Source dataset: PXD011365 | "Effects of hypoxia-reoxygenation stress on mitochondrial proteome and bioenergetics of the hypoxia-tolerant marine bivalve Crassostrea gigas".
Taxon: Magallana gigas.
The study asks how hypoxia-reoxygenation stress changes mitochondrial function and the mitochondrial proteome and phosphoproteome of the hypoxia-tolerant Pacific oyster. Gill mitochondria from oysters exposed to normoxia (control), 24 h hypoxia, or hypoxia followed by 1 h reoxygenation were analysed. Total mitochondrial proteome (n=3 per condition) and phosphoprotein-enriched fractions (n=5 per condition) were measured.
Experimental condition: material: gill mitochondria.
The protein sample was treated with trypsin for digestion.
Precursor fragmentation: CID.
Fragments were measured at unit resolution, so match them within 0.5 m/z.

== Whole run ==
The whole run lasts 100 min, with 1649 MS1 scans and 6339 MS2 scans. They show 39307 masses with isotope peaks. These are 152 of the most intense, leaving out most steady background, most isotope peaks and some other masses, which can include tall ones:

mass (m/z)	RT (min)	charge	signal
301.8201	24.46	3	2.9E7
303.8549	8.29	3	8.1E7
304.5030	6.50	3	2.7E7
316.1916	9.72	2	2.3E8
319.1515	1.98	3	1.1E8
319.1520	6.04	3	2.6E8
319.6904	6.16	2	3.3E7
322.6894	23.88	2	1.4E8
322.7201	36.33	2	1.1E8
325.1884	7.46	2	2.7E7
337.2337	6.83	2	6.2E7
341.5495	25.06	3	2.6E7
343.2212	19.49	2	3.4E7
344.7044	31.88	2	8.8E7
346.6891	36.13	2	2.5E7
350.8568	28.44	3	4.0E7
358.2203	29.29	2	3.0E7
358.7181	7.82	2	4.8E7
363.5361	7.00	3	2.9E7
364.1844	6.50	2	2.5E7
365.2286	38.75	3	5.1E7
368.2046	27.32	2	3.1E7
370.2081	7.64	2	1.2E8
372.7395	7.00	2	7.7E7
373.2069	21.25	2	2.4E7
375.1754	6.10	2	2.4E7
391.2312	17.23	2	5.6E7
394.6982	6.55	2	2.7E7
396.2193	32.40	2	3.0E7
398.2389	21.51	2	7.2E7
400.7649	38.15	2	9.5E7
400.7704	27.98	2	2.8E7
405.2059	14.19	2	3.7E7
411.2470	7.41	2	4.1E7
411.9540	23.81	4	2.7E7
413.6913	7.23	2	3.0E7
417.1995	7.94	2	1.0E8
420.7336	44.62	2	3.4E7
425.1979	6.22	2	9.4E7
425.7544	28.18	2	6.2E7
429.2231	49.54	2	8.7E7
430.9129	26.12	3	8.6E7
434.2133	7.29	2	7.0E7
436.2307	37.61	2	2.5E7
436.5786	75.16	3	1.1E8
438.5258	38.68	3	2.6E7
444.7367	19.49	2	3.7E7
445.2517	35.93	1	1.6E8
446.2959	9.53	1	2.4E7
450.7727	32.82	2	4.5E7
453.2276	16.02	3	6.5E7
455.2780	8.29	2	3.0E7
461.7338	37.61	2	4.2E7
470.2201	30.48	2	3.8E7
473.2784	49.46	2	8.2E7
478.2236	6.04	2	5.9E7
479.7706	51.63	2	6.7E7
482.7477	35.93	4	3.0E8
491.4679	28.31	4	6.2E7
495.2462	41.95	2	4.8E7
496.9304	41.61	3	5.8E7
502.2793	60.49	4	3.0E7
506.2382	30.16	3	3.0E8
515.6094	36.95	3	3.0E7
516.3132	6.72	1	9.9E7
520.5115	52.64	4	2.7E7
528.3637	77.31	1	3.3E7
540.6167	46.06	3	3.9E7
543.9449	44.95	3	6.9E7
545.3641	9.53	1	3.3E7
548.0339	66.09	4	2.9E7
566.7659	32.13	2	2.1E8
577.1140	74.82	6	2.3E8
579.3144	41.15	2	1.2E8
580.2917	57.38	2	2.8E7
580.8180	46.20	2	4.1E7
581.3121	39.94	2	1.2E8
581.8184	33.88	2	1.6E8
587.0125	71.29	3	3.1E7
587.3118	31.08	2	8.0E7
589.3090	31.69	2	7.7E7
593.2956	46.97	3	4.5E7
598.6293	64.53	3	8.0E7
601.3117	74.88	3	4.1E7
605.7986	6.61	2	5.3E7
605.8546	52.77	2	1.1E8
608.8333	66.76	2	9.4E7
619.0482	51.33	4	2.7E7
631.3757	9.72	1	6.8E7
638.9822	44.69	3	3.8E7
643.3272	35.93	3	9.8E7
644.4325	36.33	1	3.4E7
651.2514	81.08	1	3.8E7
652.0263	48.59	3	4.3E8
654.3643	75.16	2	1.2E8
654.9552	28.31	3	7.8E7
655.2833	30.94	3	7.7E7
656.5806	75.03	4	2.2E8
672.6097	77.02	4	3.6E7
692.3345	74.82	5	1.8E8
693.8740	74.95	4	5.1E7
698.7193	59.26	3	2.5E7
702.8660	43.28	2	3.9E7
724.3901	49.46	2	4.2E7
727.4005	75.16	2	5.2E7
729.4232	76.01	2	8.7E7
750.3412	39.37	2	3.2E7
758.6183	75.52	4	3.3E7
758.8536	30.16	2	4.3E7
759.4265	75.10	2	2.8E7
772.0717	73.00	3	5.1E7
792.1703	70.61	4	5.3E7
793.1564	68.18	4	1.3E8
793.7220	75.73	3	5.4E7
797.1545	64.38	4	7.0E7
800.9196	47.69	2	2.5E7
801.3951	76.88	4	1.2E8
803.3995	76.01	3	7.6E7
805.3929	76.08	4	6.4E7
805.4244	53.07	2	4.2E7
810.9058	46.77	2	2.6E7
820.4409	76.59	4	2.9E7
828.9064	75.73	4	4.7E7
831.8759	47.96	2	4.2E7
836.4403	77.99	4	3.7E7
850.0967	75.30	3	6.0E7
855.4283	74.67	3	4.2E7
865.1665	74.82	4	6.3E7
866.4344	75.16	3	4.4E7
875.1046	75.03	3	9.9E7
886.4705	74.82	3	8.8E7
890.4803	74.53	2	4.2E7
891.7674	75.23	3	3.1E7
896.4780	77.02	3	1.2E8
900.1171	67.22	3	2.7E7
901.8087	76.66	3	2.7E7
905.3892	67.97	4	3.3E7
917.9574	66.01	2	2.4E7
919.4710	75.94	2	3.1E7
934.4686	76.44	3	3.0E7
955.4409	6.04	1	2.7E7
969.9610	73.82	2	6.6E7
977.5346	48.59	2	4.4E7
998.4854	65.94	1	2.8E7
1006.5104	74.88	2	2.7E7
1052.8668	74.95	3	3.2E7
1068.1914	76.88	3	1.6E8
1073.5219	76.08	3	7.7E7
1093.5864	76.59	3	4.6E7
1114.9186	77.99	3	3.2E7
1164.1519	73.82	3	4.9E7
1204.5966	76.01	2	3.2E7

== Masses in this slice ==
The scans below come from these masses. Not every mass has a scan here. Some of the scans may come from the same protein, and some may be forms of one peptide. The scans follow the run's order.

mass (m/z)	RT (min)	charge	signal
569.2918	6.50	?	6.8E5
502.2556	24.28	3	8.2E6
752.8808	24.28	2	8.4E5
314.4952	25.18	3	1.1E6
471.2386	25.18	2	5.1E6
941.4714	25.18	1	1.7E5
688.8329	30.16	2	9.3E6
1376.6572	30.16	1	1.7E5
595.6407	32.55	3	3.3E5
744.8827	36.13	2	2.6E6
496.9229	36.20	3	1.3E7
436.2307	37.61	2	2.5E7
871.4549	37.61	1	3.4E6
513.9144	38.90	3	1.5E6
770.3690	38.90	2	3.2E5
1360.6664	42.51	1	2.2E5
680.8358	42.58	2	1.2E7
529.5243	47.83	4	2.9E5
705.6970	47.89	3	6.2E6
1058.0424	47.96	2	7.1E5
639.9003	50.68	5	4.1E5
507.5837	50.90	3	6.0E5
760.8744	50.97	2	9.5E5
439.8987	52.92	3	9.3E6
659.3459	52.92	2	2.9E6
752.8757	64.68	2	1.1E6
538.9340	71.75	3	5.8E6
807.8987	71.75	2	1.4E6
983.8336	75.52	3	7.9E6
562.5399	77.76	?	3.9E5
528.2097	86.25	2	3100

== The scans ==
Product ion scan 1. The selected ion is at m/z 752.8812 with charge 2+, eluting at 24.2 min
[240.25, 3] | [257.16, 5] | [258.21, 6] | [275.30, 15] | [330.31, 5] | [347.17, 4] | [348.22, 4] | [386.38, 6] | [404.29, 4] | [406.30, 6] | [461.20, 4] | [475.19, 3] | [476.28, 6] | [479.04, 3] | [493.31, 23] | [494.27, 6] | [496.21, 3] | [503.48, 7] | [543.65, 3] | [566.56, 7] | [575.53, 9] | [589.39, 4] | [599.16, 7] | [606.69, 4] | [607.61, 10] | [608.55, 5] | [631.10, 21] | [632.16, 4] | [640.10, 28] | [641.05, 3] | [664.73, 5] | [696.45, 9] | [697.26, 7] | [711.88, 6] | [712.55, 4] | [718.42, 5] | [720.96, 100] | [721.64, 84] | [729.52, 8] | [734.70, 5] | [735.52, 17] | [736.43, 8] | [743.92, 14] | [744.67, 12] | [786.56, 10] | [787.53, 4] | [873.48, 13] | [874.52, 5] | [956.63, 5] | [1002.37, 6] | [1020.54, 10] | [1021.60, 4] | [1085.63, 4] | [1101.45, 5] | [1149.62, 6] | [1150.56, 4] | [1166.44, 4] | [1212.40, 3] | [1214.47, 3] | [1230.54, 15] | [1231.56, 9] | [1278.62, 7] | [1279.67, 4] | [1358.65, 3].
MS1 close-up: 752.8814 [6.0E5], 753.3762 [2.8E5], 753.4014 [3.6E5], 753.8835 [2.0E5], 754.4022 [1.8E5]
Top hit: ILEEM[+15.9949]SGPEVEKK (0.99)
From: 3-hydroxyisobutyrate dehydrogenase (A0A8W8NEE1, Magallana gigas)
Labelled peaks: y2-NH3 at 258.21, y2 at 275.30, y3-H2O at 386.38, y3 at 404.29, y4 at 503.48, y10++ at 575.53, y11-H2O++ at 631.10, y11++ at 640.10, y12++ at 696.45, y6-NH3 at 712.55, y6 at 729.52, precursor-H2O++ at 743.92, y7 at 786.56, y7 iso1 at 787.53, b8 or y8 at 873.48, y9 at 1020.54, y9 iso1 at 1021.60, b10 at 1101.45, y10 at 1149.62, y10 iso1 at 1150.56, b11 at 1230.54, b11 iso1 at 1231.56, y11 at 1278.62, y11 iso1 at 1279.67, b12 at 1358.65

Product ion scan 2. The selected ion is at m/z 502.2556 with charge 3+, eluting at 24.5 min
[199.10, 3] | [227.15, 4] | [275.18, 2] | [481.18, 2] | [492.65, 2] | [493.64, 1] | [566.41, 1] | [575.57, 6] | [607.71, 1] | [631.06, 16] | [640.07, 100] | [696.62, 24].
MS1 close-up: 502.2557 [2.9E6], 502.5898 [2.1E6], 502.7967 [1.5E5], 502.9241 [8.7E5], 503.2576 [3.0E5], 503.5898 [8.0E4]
Same neutral mass as scan 1, in a different charge state and at about the same time. Shared peaks include that scan's y2, y10++, y11++ and y12++.
Top hit: ILEEM[+15.9949]SGPEVEKK (0.90)
From: 3-hydroxyisobutyrate dehydrogenase (A0A8W8NEE1, Magallana gigas)
Labelled peaks: a2 at 199.10, b2 at 227.15, y2 at 275.18, b9-H2O++ at 492.65, y10++ at 575.57, y11-H2O++ at 631.06, y11++ at 640.07, y12++ at 696.62

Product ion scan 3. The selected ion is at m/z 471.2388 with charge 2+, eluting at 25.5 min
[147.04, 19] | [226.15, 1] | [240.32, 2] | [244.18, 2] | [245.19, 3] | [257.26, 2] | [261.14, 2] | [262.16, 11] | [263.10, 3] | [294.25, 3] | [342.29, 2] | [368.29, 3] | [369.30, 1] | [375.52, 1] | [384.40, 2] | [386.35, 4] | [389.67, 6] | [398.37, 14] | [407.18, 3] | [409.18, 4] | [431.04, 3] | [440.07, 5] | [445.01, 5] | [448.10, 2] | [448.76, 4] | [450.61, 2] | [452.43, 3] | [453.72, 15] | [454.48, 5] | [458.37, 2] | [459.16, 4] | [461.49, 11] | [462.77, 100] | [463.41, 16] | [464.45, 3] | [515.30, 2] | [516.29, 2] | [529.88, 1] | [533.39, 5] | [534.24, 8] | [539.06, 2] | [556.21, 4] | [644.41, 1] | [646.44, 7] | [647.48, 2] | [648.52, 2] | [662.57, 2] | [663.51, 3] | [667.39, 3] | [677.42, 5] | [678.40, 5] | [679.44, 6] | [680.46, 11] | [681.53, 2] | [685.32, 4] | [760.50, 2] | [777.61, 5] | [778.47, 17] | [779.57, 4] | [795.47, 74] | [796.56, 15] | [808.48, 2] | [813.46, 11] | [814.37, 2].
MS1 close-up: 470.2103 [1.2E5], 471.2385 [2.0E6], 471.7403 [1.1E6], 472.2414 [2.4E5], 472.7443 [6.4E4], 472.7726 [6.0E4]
Top hit: KKEFFDQ (0.99)
From: 3-hydroxyisobutyrate dehydrogenase (A0A8W8NEE1, Magallana gigas)
Labelled peaks: y1 at 147.04, b2-NH3 at 240.32, y2-H2O at 244.18, y2-NH3 at 245.19, b2 at 257.26, y2 at 262.16, b3-H2O at 368.29, b3 at 386.35, b6++ or y6-H2O++ at 398.37, y3 at 409.18, b4-H2O at 515.30, b4 at 533.39, y4 at 556.21, y5-H2O at 667.39, b5 at 680.46, b5 iso1 at 681.53, y5 at 685.32, b6-NH3 at 778.47, b6-NH3 iso1 at 779.57, b6 at 795.47, b6 iso1 at 796.56, y6 at 813.46, y6 iso1 at 814.37

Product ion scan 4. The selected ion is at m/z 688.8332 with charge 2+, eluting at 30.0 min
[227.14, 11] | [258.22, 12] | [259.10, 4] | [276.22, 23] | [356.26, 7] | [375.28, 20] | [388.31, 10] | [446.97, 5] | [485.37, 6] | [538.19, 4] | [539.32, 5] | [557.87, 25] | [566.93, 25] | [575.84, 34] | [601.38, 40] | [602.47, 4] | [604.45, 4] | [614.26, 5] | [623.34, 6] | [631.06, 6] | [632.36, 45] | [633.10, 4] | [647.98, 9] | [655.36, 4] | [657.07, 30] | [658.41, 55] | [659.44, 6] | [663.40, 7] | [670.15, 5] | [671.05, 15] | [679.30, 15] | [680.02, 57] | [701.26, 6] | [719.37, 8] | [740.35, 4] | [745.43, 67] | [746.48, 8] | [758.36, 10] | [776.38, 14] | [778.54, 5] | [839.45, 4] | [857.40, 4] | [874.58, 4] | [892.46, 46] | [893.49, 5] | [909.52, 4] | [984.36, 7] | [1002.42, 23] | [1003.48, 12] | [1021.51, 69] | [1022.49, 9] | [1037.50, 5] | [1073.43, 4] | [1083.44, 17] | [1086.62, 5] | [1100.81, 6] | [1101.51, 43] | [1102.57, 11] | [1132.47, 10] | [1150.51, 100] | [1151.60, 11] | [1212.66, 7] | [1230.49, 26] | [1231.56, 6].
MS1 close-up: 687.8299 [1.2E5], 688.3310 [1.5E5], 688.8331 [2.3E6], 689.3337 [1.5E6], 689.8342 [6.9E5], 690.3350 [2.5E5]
Compared with scan 1, the neutral mass is about 128.10 Da lighter. Shared peaks include scan 1's b10 and b11. Shifted by that mass: that scan's y3 to 276.22 (y2 here), y4 to 375.28 (y3 here), y6 to 601.38 (y5 here), y7 to 658.41 (y6 here), y9 to 892.46 (y8 here).
Top hit: ILEEM[+15.9949]SGPEVEK (0.99)
From: 3-hydroxyisobutyrate dehydrogenase (A0A8W8NEE1, Magallana gigas)
Labelled peaks: b2 at 227.14, y2-H2O at 258.22, y2 at 276.22, b3 at 356.26, y3 at 375.28, y8++ at 446.97, b4 at 485.37, y10-H2O++ at 566.93, y10++ at 575.84, y5 at 601.38, y5 iso1 at 602.47, a5 at 604.45, b5-H2O at 614.26, y11-H2O++ at 623.34, b5 at 632.36, y6 at 658.41, y6 iso1 at 659.44, precursor-H2O++ at 680.02, b6-H2O at 701.26, b6 at 719.37, y7 at 745.43, y7 iso1 at 746.48, b7-H2O at 758.36, b7 at 776.38, y8-H2O at 874.58, y8 at 892.46, y8 iso1 at 893.49, b9 at 1002.42, y9 at 1021.51, y9 iso1 at 1022.49, b10 at 1101.51, b10 iso1 at 1102.57, y10-H2O at 1132.47, y10 at 1150.51, y10 iso1 at 1151.60, b11-H2O at 1212.66, b11 at 1230.49, b11 iso1 at 1231.56

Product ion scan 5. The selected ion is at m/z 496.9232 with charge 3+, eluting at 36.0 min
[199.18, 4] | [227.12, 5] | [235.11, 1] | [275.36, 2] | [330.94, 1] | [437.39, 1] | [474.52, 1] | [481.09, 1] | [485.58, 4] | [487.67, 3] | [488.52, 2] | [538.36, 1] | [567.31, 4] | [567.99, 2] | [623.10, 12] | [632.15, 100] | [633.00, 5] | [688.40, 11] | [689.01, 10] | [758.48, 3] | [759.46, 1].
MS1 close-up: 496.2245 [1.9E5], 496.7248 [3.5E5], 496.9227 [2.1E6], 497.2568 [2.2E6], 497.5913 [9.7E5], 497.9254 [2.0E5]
Relative to scan 2, the neutral mass is about 16.00 Da lighter. The peaks in common include scan 2's b2. Moved by the same mass, divided by the ion's charge: scan 2's y10++ to 567.31, y12++ to 688.40.
Top hit: ILEEMSGPEVEKK (0.99)
From: 3-hydroxyisobutyrate dehydrogenase (A0A8W8NEE1, Magallana gigas)
Labelled peaks: a2 at 199.18, b2 at 227.12, y10++ at 567.31, y11-H2O++ at 623.10, y11++ or y5 at 632.15, y12++ at 688.40

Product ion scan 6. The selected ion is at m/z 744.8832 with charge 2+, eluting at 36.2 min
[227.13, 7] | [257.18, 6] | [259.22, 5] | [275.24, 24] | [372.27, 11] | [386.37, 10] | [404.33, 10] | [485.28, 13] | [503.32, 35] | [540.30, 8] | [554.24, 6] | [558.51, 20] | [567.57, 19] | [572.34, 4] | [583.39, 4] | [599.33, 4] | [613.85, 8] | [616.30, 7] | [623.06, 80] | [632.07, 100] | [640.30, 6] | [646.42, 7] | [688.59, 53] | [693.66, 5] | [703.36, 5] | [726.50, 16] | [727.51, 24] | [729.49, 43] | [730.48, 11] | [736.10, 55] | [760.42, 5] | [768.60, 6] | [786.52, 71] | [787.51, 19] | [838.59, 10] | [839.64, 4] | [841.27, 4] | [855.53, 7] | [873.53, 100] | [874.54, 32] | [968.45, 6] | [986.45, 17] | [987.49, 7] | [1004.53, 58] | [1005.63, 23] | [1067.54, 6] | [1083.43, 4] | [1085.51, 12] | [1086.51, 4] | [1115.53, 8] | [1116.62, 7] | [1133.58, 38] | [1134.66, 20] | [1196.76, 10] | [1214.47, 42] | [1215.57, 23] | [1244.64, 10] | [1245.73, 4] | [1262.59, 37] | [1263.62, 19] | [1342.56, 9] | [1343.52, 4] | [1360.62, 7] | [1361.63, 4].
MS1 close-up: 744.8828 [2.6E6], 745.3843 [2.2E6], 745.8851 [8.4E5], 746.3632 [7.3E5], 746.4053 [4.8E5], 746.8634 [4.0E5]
Same neutral mass as scan 5, in a different charge state and at about the same time. The peaks in common include scan 5's b2, y10++ and y12++.
Top hit: ILEEMSGPEVEKK (0.99)
From: 3-hydroxyisobutyrate dehydrogenase (A0A8W8NEE1, Magallana gigas)
Labelled peaks: b2 at 227.13, y2-H2O at 257.18, y2 at 275.24, y3 at 404.33, b4 at 485.28, y4 at 503.32, y10-H2O++ at 558.51, y10++ at 567.57, b5-NH3 at 599.33, b5 at 616.30, y11++ at 632.07, y12++ at 688.59, b6 at 703.36, y6 at 729.49, y6 iso1 at 730.48, precursor-H2O++ at 736.10, b7 at 760.42, y7 at 786.52, y7 iso1 at 787.51, y8-H2O at 855.53, y8 at 873.53, y8 iso1 at 874.54, b9-H2O at 968.45, b9 at 986.45, y9 at 1004.53, y9 iso1 at 1005.63, b10-H2O at 1067.54, b10 at 1085.51, b10 iso1 at 1086.51, y10-H2O at 1115.53, y10 at 1133.58, y10 iso1 at 1134.66, b11 at 1214.47, b11 iso1 at 1215.57, y11-H2O at 1244.64, y11-H2O iso1 at 1245.73, y11 at 1262.59, y11 iso1 at 1263.62, b12 at 1342.56, b12 iso1 at 1343.52

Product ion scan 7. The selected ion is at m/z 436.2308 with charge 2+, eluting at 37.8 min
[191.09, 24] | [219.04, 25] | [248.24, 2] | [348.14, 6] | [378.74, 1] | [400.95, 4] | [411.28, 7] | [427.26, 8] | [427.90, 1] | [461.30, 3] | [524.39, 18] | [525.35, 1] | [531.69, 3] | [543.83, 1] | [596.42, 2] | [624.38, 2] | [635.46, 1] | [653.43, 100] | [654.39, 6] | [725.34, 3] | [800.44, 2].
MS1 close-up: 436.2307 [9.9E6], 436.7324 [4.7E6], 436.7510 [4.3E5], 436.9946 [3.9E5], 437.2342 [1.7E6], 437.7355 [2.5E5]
Top hit: AFEIYTK (0.99)
From: 3-hydroxyisobutyrate dehydrogenase (A0A8W8NEE1, Magallana gigas)
Labelled peaks: a2 at 191.09, b2 at 219.04, y2 at 248.24, b3 at 348.14, y6++ at 400.95, y3 at 411.28, precursor-H2O++ at 427.26, b4 at 461.30, y4 at 524.39, y4 iso1 at 525.35, b5 at 624.38, y5 at 653.43, y5 iso1 at 654.39, b6 at 725.34

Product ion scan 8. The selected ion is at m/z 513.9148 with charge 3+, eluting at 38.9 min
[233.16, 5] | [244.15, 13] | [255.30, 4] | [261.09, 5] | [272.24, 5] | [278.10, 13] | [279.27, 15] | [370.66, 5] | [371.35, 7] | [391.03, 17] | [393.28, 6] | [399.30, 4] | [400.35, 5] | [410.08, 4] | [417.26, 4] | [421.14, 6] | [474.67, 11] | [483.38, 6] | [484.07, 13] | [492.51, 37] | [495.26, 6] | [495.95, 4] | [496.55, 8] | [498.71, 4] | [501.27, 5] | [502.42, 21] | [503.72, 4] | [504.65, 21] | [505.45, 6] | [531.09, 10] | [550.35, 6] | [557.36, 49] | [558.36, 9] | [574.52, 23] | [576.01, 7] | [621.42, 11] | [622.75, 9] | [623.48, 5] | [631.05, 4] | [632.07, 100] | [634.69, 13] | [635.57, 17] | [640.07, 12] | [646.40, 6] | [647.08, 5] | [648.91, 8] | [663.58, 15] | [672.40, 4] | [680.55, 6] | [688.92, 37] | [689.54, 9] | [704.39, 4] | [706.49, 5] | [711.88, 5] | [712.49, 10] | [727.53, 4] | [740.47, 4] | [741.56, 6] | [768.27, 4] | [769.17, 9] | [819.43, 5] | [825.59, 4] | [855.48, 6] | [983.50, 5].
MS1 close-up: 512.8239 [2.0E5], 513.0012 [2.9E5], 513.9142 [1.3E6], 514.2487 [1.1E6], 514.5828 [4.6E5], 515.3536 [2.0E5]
Top hit: YNDSLKFDPSEPK (0.99)
From: NAD(+) kinase (CGI_10011101, K1QXJ1, Magallana gigas)
Labelled peaks: y2 at 244.15, b2-NH3 at 261.09, b2 at 278.10, y5++ at 279.27, b3 at 393.28, y8++ at 474.67, b8++ at 492.51, y9++ at 531.09, y5 at 557.36, y5 iso1 at 558.36, y10++ at 574.52, y11++ at 632.07, b11++ at 648.91, y6 at 672.40, y12++ at 688.92, y7 at 819.43, b8 at 983.50

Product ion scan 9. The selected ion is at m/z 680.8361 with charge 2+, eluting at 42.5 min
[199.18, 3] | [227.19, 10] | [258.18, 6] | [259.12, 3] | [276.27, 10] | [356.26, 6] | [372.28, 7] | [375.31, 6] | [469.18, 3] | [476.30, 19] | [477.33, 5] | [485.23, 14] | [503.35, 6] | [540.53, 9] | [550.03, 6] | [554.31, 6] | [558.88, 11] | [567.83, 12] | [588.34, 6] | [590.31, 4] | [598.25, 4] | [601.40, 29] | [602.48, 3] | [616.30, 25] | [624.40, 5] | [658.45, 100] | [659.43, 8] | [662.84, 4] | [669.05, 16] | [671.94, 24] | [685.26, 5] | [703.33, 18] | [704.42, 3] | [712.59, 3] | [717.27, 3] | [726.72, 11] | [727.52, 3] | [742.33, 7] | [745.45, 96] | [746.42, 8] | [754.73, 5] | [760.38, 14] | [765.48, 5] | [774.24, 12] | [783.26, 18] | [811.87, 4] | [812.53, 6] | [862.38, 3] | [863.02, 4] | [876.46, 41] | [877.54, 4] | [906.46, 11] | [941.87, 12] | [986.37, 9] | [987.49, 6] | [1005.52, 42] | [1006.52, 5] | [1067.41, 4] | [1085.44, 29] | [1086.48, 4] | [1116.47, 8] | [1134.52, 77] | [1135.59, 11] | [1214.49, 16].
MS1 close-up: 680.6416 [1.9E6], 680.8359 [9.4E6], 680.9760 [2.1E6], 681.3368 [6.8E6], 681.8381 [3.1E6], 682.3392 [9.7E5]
Against scan 4, the neutral mass is about 15.99 Da lighter. Shared peaks include that scan's b2, b3, b4, y2, y3, y5, y6 and y7. Moved by the same mass: scan 4's b5 to 616.30, b6 to 703.33, b7 to 760.38, b9 to 986.37, b10 to 1085.44.
Top hit: ILEEMSGPEVEK (0.99)
From: 3-hydroxyisobutyrate dehydrogenase (A0A8W8NEE1, Magallana gigas)
Labelled peaks: a2 at 199.18, b2 at 227.19, y2-H2O at 258.18, y2 at 276.27, b3 at 356.26, y3 at 375.31, b4 at 485.23, y9++ at 503.35, y10-H2O++ at 558.88, y10++ at 567.83, a5 at 588.34, b5-H2O at 598.25, y5 at 601.40, y5 iso1 at 602.48, b5 at 616.30, y11++ at 624.40, y6 at 658.45, y6 iso1 at 659.43, precursor-H2O++ at 671.94, b6-H2O at 685.26, b6 at 703.33, b6 iso1 at 704.42, b7-H2O at 742.33, y7 at 745.45, y7 iso1 at 746.42, b7 at 760.38, y8 at 876.46, y8 iso1 at 877.54, b9 at 986.37, y9 at 1005.52, y9 iso1 at 1006.52, b10 at 1085.44, b10 iso1 at 1086.48, y10-H2O at 1116.47, y10 at 1134.52, y10 iso1 at 1135.59, b11 at 1214.49

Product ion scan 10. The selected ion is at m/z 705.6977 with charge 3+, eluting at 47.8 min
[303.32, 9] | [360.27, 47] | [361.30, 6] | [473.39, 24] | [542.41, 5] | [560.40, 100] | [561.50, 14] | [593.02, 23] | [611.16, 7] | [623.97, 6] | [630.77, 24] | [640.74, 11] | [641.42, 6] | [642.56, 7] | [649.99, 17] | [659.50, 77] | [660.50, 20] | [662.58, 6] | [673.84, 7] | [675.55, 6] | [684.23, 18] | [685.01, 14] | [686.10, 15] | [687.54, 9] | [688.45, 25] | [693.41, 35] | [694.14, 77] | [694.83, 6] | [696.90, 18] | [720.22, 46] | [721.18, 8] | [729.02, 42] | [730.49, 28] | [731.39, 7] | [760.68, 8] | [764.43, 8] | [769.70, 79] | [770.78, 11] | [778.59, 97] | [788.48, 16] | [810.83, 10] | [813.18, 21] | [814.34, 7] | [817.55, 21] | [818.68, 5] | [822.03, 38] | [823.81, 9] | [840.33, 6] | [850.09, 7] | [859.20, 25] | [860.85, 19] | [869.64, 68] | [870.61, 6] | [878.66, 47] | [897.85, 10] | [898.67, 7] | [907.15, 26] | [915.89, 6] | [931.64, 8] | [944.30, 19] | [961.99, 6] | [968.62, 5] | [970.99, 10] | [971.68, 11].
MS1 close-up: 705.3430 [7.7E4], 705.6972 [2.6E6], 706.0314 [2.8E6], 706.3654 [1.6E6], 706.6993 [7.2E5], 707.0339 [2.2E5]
Top hit: DLGLANNAAKDTNSAVSLGQR (0.99)
From: 3-hydroxyisobutyrate dehydrogenase (A0A8W8NEE1, Magallana gigas)
Labelled peaks: y2 at 303.32, y3 at 360.27, y3 iso1 at 361.30, y4 at 473.39, y5 at 560.40, y5 iso1 at 561.50, b12++ at 593.02, b13++ at 649.99, y6 at 659.50, y6 iso1 at 660.50, b14++ at 693.41, b15++ at 729.02, y7 at 730.49, y7 iso1 at 731.39, b16++ at 778.59, b17-H2O++ at 813.18, y8 at 817.55, y8 iso1 at 818.68, b17++ at 822.03, y16++ at 823.81, y17-H2O++ at 850.09, y17++ at 859.20, b18-H2O++ at 869.64, b18++ at 878.66, y9 at 931.64, y19++ at 944.30, b10 at 968.62, b20++ at 970.99

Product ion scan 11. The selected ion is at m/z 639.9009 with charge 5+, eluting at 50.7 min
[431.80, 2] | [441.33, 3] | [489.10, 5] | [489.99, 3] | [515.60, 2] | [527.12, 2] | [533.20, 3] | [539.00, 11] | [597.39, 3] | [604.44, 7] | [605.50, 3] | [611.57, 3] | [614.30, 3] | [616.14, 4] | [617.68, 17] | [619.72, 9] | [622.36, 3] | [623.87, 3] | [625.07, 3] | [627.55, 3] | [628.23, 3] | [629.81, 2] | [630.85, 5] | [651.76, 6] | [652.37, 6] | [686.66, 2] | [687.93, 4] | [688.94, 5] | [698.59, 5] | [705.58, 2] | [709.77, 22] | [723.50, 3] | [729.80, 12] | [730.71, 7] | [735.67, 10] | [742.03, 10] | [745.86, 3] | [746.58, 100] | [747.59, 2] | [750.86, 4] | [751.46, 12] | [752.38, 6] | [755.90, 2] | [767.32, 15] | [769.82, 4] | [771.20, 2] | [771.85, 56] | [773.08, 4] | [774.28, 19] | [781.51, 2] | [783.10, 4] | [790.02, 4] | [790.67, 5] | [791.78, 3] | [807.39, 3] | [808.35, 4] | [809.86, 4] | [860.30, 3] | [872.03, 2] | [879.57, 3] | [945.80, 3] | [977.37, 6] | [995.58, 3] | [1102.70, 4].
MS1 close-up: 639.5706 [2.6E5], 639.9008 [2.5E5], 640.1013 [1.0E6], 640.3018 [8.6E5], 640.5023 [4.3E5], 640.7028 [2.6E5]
Top hit: ITM[+15.9949]SGIHENDEPIELHDQQLQFYEHR (0.99)
From: NAD(+) kinase (CGI_10011101, K1QXJ1, Magallana gigas)
Labelled peaks: y3 at 441.33, y4 at 604.44, y4 iso1 at 605.50, y14+++ or b6 at 619.72, b19-H2O+++ or b19-NH3+++ at 729.80, b19+++ at 735.67, y5 at 751.46, y5 iso1 at 752.38, y6 at 879.57

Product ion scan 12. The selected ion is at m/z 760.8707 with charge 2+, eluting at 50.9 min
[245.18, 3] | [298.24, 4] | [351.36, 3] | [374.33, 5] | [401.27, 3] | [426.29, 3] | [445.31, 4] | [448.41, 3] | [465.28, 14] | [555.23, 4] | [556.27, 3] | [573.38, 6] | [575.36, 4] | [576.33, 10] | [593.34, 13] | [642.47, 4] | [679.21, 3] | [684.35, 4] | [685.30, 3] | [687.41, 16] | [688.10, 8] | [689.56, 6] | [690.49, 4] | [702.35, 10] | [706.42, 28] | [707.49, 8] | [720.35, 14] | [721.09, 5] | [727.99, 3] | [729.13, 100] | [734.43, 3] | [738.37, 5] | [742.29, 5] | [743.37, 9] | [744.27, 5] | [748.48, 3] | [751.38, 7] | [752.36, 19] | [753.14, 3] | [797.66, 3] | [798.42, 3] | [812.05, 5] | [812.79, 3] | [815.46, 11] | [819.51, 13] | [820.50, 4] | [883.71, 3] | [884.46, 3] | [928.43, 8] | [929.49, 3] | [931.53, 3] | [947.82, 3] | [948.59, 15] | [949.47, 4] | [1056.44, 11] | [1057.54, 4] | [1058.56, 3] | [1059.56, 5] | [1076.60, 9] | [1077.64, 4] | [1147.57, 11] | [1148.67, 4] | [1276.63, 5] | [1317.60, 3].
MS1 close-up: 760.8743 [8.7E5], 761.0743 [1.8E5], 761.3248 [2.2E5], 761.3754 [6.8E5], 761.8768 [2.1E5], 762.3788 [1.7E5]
Top hit: FPEAQEILQNM[+15.9949]GK (0.99)
From: 3-hydroxyisobutyrate dehydrogenase (A0A8W8NEE1, Magallana gigas)
Labelled peaks: b2 at 245.18, y3 at 351.36, b3 at 374.33, b4 at 445.31, y4 at 465.28, b5-H2O at 555.23, b5 at 573.38, y5-H2O at 575.36, y5-NH3 at 576.33, y5 at 593.34, b6-H2O at 684.35, y12++ at 687.41, b6 at 702.35, y6 at 706.42, y6 iso1 at 707.49, b7-NH3 at 798.42, b7 at 815.46, y7 at 819.51, y7 iso1 at 820.50, b8 at 928.43, b8 iso1 at 929.49, y8-NH3 at 931.53, y8 at 948.59, y8 iso1 at 949.47, y9-NH3 at 1059.56, y9 at 1076.60, y9 iso1 at 1077.64, y10 at 1147.57, y10 iso1 at 1148.67, y11 at 1276.63, b11 at 1317.60

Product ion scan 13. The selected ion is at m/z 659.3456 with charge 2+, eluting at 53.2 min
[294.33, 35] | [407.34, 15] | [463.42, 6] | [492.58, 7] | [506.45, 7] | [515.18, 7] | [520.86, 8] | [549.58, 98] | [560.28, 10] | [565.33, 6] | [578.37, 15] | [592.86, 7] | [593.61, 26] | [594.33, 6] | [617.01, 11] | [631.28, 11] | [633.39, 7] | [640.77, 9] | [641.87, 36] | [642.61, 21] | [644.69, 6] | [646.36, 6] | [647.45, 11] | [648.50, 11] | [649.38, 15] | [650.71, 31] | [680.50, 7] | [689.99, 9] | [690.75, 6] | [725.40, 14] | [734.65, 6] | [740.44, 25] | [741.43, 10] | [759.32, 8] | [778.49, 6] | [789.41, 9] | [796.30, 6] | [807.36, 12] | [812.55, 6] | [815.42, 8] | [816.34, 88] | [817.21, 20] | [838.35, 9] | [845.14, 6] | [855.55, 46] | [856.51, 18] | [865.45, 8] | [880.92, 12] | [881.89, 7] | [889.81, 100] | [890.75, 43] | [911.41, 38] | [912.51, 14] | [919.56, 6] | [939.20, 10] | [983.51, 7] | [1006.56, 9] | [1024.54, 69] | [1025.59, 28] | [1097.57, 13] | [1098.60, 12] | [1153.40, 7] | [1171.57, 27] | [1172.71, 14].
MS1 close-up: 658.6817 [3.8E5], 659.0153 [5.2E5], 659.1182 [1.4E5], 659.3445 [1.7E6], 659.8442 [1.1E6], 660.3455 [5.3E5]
Top hit: GYGGKDFSVIFK (0.99)
From: 3-hydroxyisobutyrate dehydrogenase (A0A8W8NEE1, Magallana gigas)
Labelled peaks: y2 at 294.33, y3 at 407.34, b5 at 463.42, y8++ at 492.58, y4 at 506.45, y9++ at 520.86, y10++ at 549.58, b6-H2O at 560.28, b6 at 578.37, y5 at 593.61, precursor-H2O++ at 650.71, b7 at 725.40, y6 at 740.44, y6 iso1 at 741.43, b8 at 812.55, y7 at 855.55, y7 iso1 at 856.51, b9 at 911.41, b9 iso1 at 912.51, y8 at 983.51, b10-H2O at 1006.56, b10 at 1024.54, b10 iso1 at 1025.59, y10 at 1097.57, b11 at 1171.57, b11 iso1 at 1172.71

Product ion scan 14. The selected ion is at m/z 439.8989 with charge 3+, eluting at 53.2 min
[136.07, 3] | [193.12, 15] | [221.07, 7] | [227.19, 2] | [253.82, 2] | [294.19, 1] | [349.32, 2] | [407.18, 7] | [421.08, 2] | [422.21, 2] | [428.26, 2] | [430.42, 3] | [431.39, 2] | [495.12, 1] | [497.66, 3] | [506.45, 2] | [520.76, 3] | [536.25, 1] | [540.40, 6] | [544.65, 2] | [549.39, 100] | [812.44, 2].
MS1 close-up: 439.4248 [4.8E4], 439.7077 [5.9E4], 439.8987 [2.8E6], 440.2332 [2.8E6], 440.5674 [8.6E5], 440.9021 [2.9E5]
Same neutral mass as scan 13, in a different charge state and at about the same time. Shared peaks include scan 13's b8, y3, y9++ and y10++.
Top hit: GYGGKDFSVIFK (0.99)
From: 3-hydroxyisobutyrate dehydrogenase (A0A8W8NEE1, Magallana gigas)
Labelled peaks: immonium Y at 136.07, a2 at 193.12, b2 at 221.07, y3 at 407.18, y11+++ at 421.08, y7++ at 428.26, y9++ at 520.76, y10-H2O++ at 540.40, y10++ at 549.39, b8 at 812.44

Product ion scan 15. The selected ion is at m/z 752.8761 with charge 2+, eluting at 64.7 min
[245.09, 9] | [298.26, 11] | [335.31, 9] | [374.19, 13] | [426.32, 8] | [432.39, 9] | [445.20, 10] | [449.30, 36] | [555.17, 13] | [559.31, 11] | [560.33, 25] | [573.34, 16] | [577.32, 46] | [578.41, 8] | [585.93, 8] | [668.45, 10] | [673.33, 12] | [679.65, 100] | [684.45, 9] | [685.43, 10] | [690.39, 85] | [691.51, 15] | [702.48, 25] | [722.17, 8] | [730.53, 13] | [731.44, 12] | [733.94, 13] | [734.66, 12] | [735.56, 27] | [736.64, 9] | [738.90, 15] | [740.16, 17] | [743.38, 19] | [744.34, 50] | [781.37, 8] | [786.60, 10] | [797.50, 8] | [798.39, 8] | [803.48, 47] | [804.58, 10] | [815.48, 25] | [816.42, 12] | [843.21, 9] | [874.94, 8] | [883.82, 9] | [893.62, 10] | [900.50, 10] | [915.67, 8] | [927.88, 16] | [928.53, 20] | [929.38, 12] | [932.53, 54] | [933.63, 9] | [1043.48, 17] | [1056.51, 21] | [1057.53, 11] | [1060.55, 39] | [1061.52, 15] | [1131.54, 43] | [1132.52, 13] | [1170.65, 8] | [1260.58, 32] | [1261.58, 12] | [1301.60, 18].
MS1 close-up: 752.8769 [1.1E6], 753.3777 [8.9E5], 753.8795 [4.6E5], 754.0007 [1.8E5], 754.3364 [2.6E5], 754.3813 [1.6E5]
Compared with scan 12, the neutral mass is about 15.99 Da lighter. Recurring here: scan 12's b2, b3, b4, b5, b6, b7 and b8. Moved by the same mass: that scan's b11 to 1301.60, y3 to 335.31, y4 to 449.30, y5 to 577.32, y6 to 690.39.
Top hit: FPEAQEILQNMGK (0.99)
From: 3-hydroxyisobutyrate dehydrogenase (A0A8W8NEE1, Magallana gigas)
Labelled peaks: b2 at 245.09, y3 at 335.31, b3 at 374.19, b4 at 445.20, y4 at 449.30, y5-H2O at 559.31, y5-NH3 at 560.33, b5 at 573.34, y5 at 577.32, y5 iso1 at 578.41, b10++ at 585.93, y6-NH3 at 673.33, y12++ at 679.65, y6 at 690.39, y6 iso1 at 691.51, b6 at 702.48, precursor-H2O++ at 744.34, b7-H2O at 797.50, b7-NH3 at 798.39, y7 at 803.48, y7 iso1 at 804.58, b7 at 815.48, b7 iso1 at 816.42, a8 at 900.50, y8-NH3 at 915.67, b8 at 928.53, b8 iso1 at 929.38, y8 at 932.53, y8 iso1 at 933.63, b9 at 1056.51, b9 iso1 at 1057.53, y9 at 1060.55, y9 iso1 at 1061.52, y10 at 1131.54, y10 iso1 at 1132.52, b10 at 1170.65, y11 at 1260.58, y11 iso1 at 1261.58, b11 at 1301.60

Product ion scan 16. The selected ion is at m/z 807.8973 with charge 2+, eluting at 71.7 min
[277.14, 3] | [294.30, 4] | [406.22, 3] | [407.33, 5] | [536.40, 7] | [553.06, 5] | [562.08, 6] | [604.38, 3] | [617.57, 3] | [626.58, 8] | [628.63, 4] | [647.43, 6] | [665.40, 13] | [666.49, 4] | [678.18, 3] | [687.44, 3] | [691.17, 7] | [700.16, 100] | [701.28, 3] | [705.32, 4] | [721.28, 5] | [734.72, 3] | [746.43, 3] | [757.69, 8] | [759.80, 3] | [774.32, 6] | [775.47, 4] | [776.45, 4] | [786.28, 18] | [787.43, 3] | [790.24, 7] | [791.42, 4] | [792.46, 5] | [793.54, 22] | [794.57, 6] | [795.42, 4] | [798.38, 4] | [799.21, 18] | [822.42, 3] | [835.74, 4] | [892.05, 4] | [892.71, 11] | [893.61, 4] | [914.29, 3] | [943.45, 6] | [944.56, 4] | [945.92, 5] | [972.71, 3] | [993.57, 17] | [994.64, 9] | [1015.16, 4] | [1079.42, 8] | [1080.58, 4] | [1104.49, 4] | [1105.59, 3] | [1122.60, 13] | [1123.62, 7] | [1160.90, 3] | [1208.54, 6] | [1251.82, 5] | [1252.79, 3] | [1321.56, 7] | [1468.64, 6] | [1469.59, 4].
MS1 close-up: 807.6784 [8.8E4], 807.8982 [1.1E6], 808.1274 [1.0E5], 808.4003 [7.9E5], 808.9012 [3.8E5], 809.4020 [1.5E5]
Top hit: TDFEETVKEELFK (0.99)
From: Tetraspanin (A0A8W8L2I5, Magallana gigas)
Labelled peaks: y2-NH3 at 277.14, y2 at 294.30, y3 at 407.33, y4 at 536.40, b5-H2O at 604.38, y10++ at 626.58, y5-H2O at 647.43, y5 at 665.40, y5 iso1 at 666.49, y11++ at 700.16, b6-H2O at 705.32, y6 at 793.54, y6 iso1 at 794.57, precursor-H2O++ at 799.21, b7 at 822.42, y7 at 892.71, y7 iso1 at 893.61, y8 at 993.57, y8 iso1 at 994.64, b9 at 1079.42, b9 iso1 at 1080.58, y9 at 1122.60, y9 iso1 at 1123.62, b10 at 1208.54, y10 at 1251.82, y10 iso1 at 1252.79, b11 at 1321.56, b12 at 1468.64, b12 iso1 at 1469.59

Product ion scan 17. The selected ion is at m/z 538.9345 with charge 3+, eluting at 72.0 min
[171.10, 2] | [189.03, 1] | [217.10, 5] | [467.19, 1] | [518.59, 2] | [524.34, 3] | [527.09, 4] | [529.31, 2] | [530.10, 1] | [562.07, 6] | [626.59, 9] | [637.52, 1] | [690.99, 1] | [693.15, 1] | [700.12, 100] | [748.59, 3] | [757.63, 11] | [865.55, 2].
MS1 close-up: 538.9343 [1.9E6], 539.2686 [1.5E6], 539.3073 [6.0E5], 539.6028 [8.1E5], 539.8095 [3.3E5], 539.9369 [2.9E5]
Top hit: TDFEETVKEELFK (0.90)
From: Tetraspanin (A0A8W8L2I5, Magallana gigas)
Labelled peaks: b2 at 217.10, y9++ at 562.07, y10++ at 626.59, y11++ at 700.12, y12-H2O++ at 748.59, y12++ at 757.63

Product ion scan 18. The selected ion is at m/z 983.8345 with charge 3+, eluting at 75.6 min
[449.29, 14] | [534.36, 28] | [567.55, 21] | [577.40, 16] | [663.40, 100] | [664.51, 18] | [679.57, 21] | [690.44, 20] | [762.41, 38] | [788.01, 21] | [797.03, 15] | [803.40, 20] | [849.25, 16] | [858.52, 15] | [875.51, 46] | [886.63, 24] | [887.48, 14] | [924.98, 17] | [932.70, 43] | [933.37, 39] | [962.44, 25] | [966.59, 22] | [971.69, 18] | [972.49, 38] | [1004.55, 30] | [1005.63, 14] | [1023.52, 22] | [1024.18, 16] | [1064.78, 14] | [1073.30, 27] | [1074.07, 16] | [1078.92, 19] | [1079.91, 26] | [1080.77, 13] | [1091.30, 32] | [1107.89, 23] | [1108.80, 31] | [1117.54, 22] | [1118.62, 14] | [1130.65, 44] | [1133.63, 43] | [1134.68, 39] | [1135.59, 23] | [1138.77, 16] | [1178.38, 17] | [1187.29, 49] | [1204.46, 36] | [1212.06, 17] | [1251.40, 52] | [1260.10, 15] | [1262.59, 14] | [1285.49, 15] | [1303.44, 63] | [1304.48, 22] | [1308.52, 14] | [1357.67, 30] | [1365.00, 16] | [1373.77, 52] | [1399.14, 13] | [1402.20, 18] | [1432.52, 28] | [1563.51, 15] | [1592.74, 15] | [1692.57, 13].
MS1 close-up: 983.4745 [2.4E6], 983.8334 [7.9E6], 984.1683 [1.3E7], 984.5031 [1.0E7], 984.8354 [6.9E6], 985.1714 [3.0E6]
Against scan 15, this peptide measures about 1444.74 Da heavier. Shared peaks include scan 15's y4, y5, y6, y7, y8 and y12++. Shifted by that mass, divided by the ion's charge: that scan's b10++ to 1308.52 (b24++ here).
Top hit: QALLTFMVGGPDSKFPEAQEILQNMGK (0.99)
From: 3-hydroxyisobutyrate dehydrogenase (A0A8W8NEE1, Magallana gigas)
Labelled peaks: y4 at 449.29, y5 at 577.40, y12++ at 679.57, y6 at 690.44, b15-H2O++ at 788.01, b15++ at 797.03, y7 at 803.40, b8-H2O at 886.63, y8 at 932.70, y17++ at 966.59, y19++ at 1023.52, y20++ at 1073.30, b21++ at 1130.65, y21++ at 1138.77, b22++ at 1187.29, y22++ at 1212.06, b23++ at 1251.40, y23++ at 1262.59, b24++ at 1308.52, y12 at 1357.67, b25++ at 1373.77, b26++ or y26-H2O++ at 1402.20, b15 at 1592.74

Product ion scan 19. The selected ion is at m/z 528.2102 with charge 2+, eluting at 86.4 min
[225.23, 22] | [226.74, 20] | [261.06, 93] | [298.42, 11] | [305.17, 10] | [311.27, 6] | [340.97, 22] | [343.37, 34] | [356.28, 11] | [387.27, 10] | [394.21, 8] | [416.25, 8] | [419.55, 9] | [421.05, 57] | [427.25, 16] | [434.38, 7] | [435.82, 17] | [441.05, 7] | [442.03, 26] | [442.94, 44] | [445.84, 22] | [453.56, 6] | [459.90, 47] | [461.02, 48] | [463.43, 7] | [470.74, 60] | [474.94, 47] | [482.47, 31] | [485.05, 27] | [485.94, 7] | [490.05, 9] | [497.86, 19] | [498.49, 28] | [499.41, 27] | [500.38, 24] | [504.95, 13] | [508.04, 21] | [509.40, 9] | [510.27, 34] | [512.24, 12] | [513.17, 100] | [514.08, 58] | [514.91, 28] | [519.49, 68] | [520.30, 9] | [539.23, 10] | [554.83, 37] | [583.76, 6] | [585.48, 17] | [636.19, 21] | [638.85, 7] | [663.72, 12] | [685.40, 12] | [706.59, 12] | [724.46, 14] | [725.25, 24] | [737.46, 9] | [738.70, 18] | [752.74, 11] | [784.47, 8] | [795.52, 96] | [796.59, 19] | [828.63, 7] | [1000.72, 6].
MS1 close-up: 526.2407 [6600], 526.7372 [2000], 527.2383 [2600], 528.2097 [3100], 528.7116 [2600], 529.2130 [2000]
Top hit: no peptide assigned

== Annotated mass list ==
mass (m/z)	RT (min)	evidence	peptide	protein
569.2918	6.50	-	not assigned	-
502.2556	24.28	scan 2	ILEEM[+15.9949]SGPEVEKK	3-hydroxyisobutyrate dehydrogenase (A0A8W8NEE1)
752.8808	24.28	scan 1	ILEEM[+15.9949]SGPEVEKK	3-hydroxyisobutyrate dehydrogenase (A0A8W8NEE1)
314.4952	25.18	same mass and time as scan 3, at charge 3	KKEFFDQ	3-hydroxyisobutyrate dehydrogenase (A0A8W8NEE1)
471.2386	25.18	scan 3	KKEFFDQ	3-hydroxyisobutyrate dehydrogenase (A0A8W8NEE1)
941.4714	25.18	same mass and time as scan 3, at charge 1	KKEFFDQ	3-hydroxyisobutyrate dehydrogenase (A0A8W8NEE1)
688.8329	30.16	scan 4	ILEEM[+15.9949]SGPEVEK	3-hydroxyisobutyrate dehydrogenase (A0A8W8NEE1)
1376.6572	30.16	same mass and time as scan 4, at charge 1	ILEEM[+15.9949]SGPEVEK	3-hydroxyisobutyrate dehydrogenase (A0A8W8NEE1)
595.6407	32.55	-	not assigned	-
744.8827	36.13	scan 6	ILEEMSGPEVEKK	3-hydroxyisobutyrate dehydrogenase (A0A8W8NEE1)
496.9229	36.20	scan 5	ILEEMSGPEVEKK	3-hydroxyisobutyrate dehydrogenase (A0A8W8NEE1)
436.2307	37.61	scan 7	AFEIYTK	3-hydroxyisobutyrate dehydrogenase (A0A8W8NEE1)
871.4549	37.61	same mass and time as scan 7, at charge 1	AFEIYTK	3-hydroxyisobutyrate dehydrogenase (A0A8W8NEE1)
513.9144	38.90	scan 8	YNDSLKFDPSEPK	NAD(+) kinase (K1QXJ1)
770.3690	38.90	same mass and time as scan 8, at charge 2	YNDSLKFDPSEPK	NAD(+) kinase (K1QXJ1)
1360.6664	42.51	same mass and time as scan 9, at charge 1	ILEEMSGPEVEK	3-hydroxyisobutyrate dehydrogenase (A0A8W8NEE1)
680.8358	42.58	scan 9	ILEEMSGPEVEK	3-hydroxyisobutyrate dehydrogenase (A0A8W8NEE1)
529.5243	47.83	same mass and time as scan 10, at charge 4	DLGLANNAAKDTNSAVSLGQR	3-hydroxyisobutyrate dehydrogenase (A0A8W8NEE1)
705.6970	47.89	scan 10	DLGLANNAAKDTNSAVSLGQR	3-hydroxyisobutyrate dehydrogenase (A0A8W8NEE1)
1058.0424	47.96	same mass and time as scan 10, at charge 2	DLGLANNAAKDTNSAVSLGQR	3-hydroxyisobutyrate dehydrogenase (A0A8W8NEE1)
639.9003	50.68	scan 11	ITM[+15.9949]SGIHENDEPIELHDQQLQFYEHR	NAD(+) kinase (K1QXJ1)
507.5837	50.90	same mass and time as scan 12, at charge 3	FPEAQEILQNM[+15.9949]GK	3-hydroxyisobutyrate dehydrogenase (A0A8W8NEE1)
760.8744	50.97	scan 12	FPEAQEILQNM[+15.9949]GK	3-hydroxyisobutyrate dehydrogenase (A0A8W8NEE1)
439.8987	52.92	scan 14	GYGGKDFSVIFK	3-hydroxyisobutyrate dehydrogenase (A0A8W8NEE1)
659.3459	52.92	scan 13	GYGGKDFSVIFK	3-hydroxyisobutyrate dehydrogenase (A0A8W8NEE1)
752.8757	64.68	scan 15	FPEAQEILQNMGK	3-hydroxyisobutyrate dehydrogenase (A0A8W8NEE1)
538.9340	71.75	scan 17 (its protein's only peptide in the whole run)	TDFEETVKEELFK	Tetraspanin (A0A8W8L2I5) (rests on one peptide)
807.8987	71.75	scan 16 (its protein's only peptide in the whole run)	TDFEETVKEELFK	Tetraspanin (A0A8W8L2I5) (rests on one peptide)
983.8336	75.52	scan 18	QALLTFMVGGPDSKFPEAQEILQNMGK	3-hydroxyisobutyrate dehydrogenase (A0A8W8NEE1)
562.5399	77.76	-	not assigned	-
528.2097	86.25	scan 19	not assigned	-

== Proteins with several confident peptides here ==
- Scans 1, 2, 3, 4, 5, 6, 7, 9, 10, 12, 13, 14, 15 and 18: 8 peptides of 3-hydroxyisobutyrate dehydrogenase (A0A8W8NEE1, Magallana gigas). These scans cover residues 171-197, 288-315 and 320-351 of its 351 residues.
- Scans 8 and 11: 2 peptides of NAD(+) kinase (CGI_10011101, K1QXJ1, Magallana gigas). These scans cover residues 202-227 and 346-358 of its 427 residues.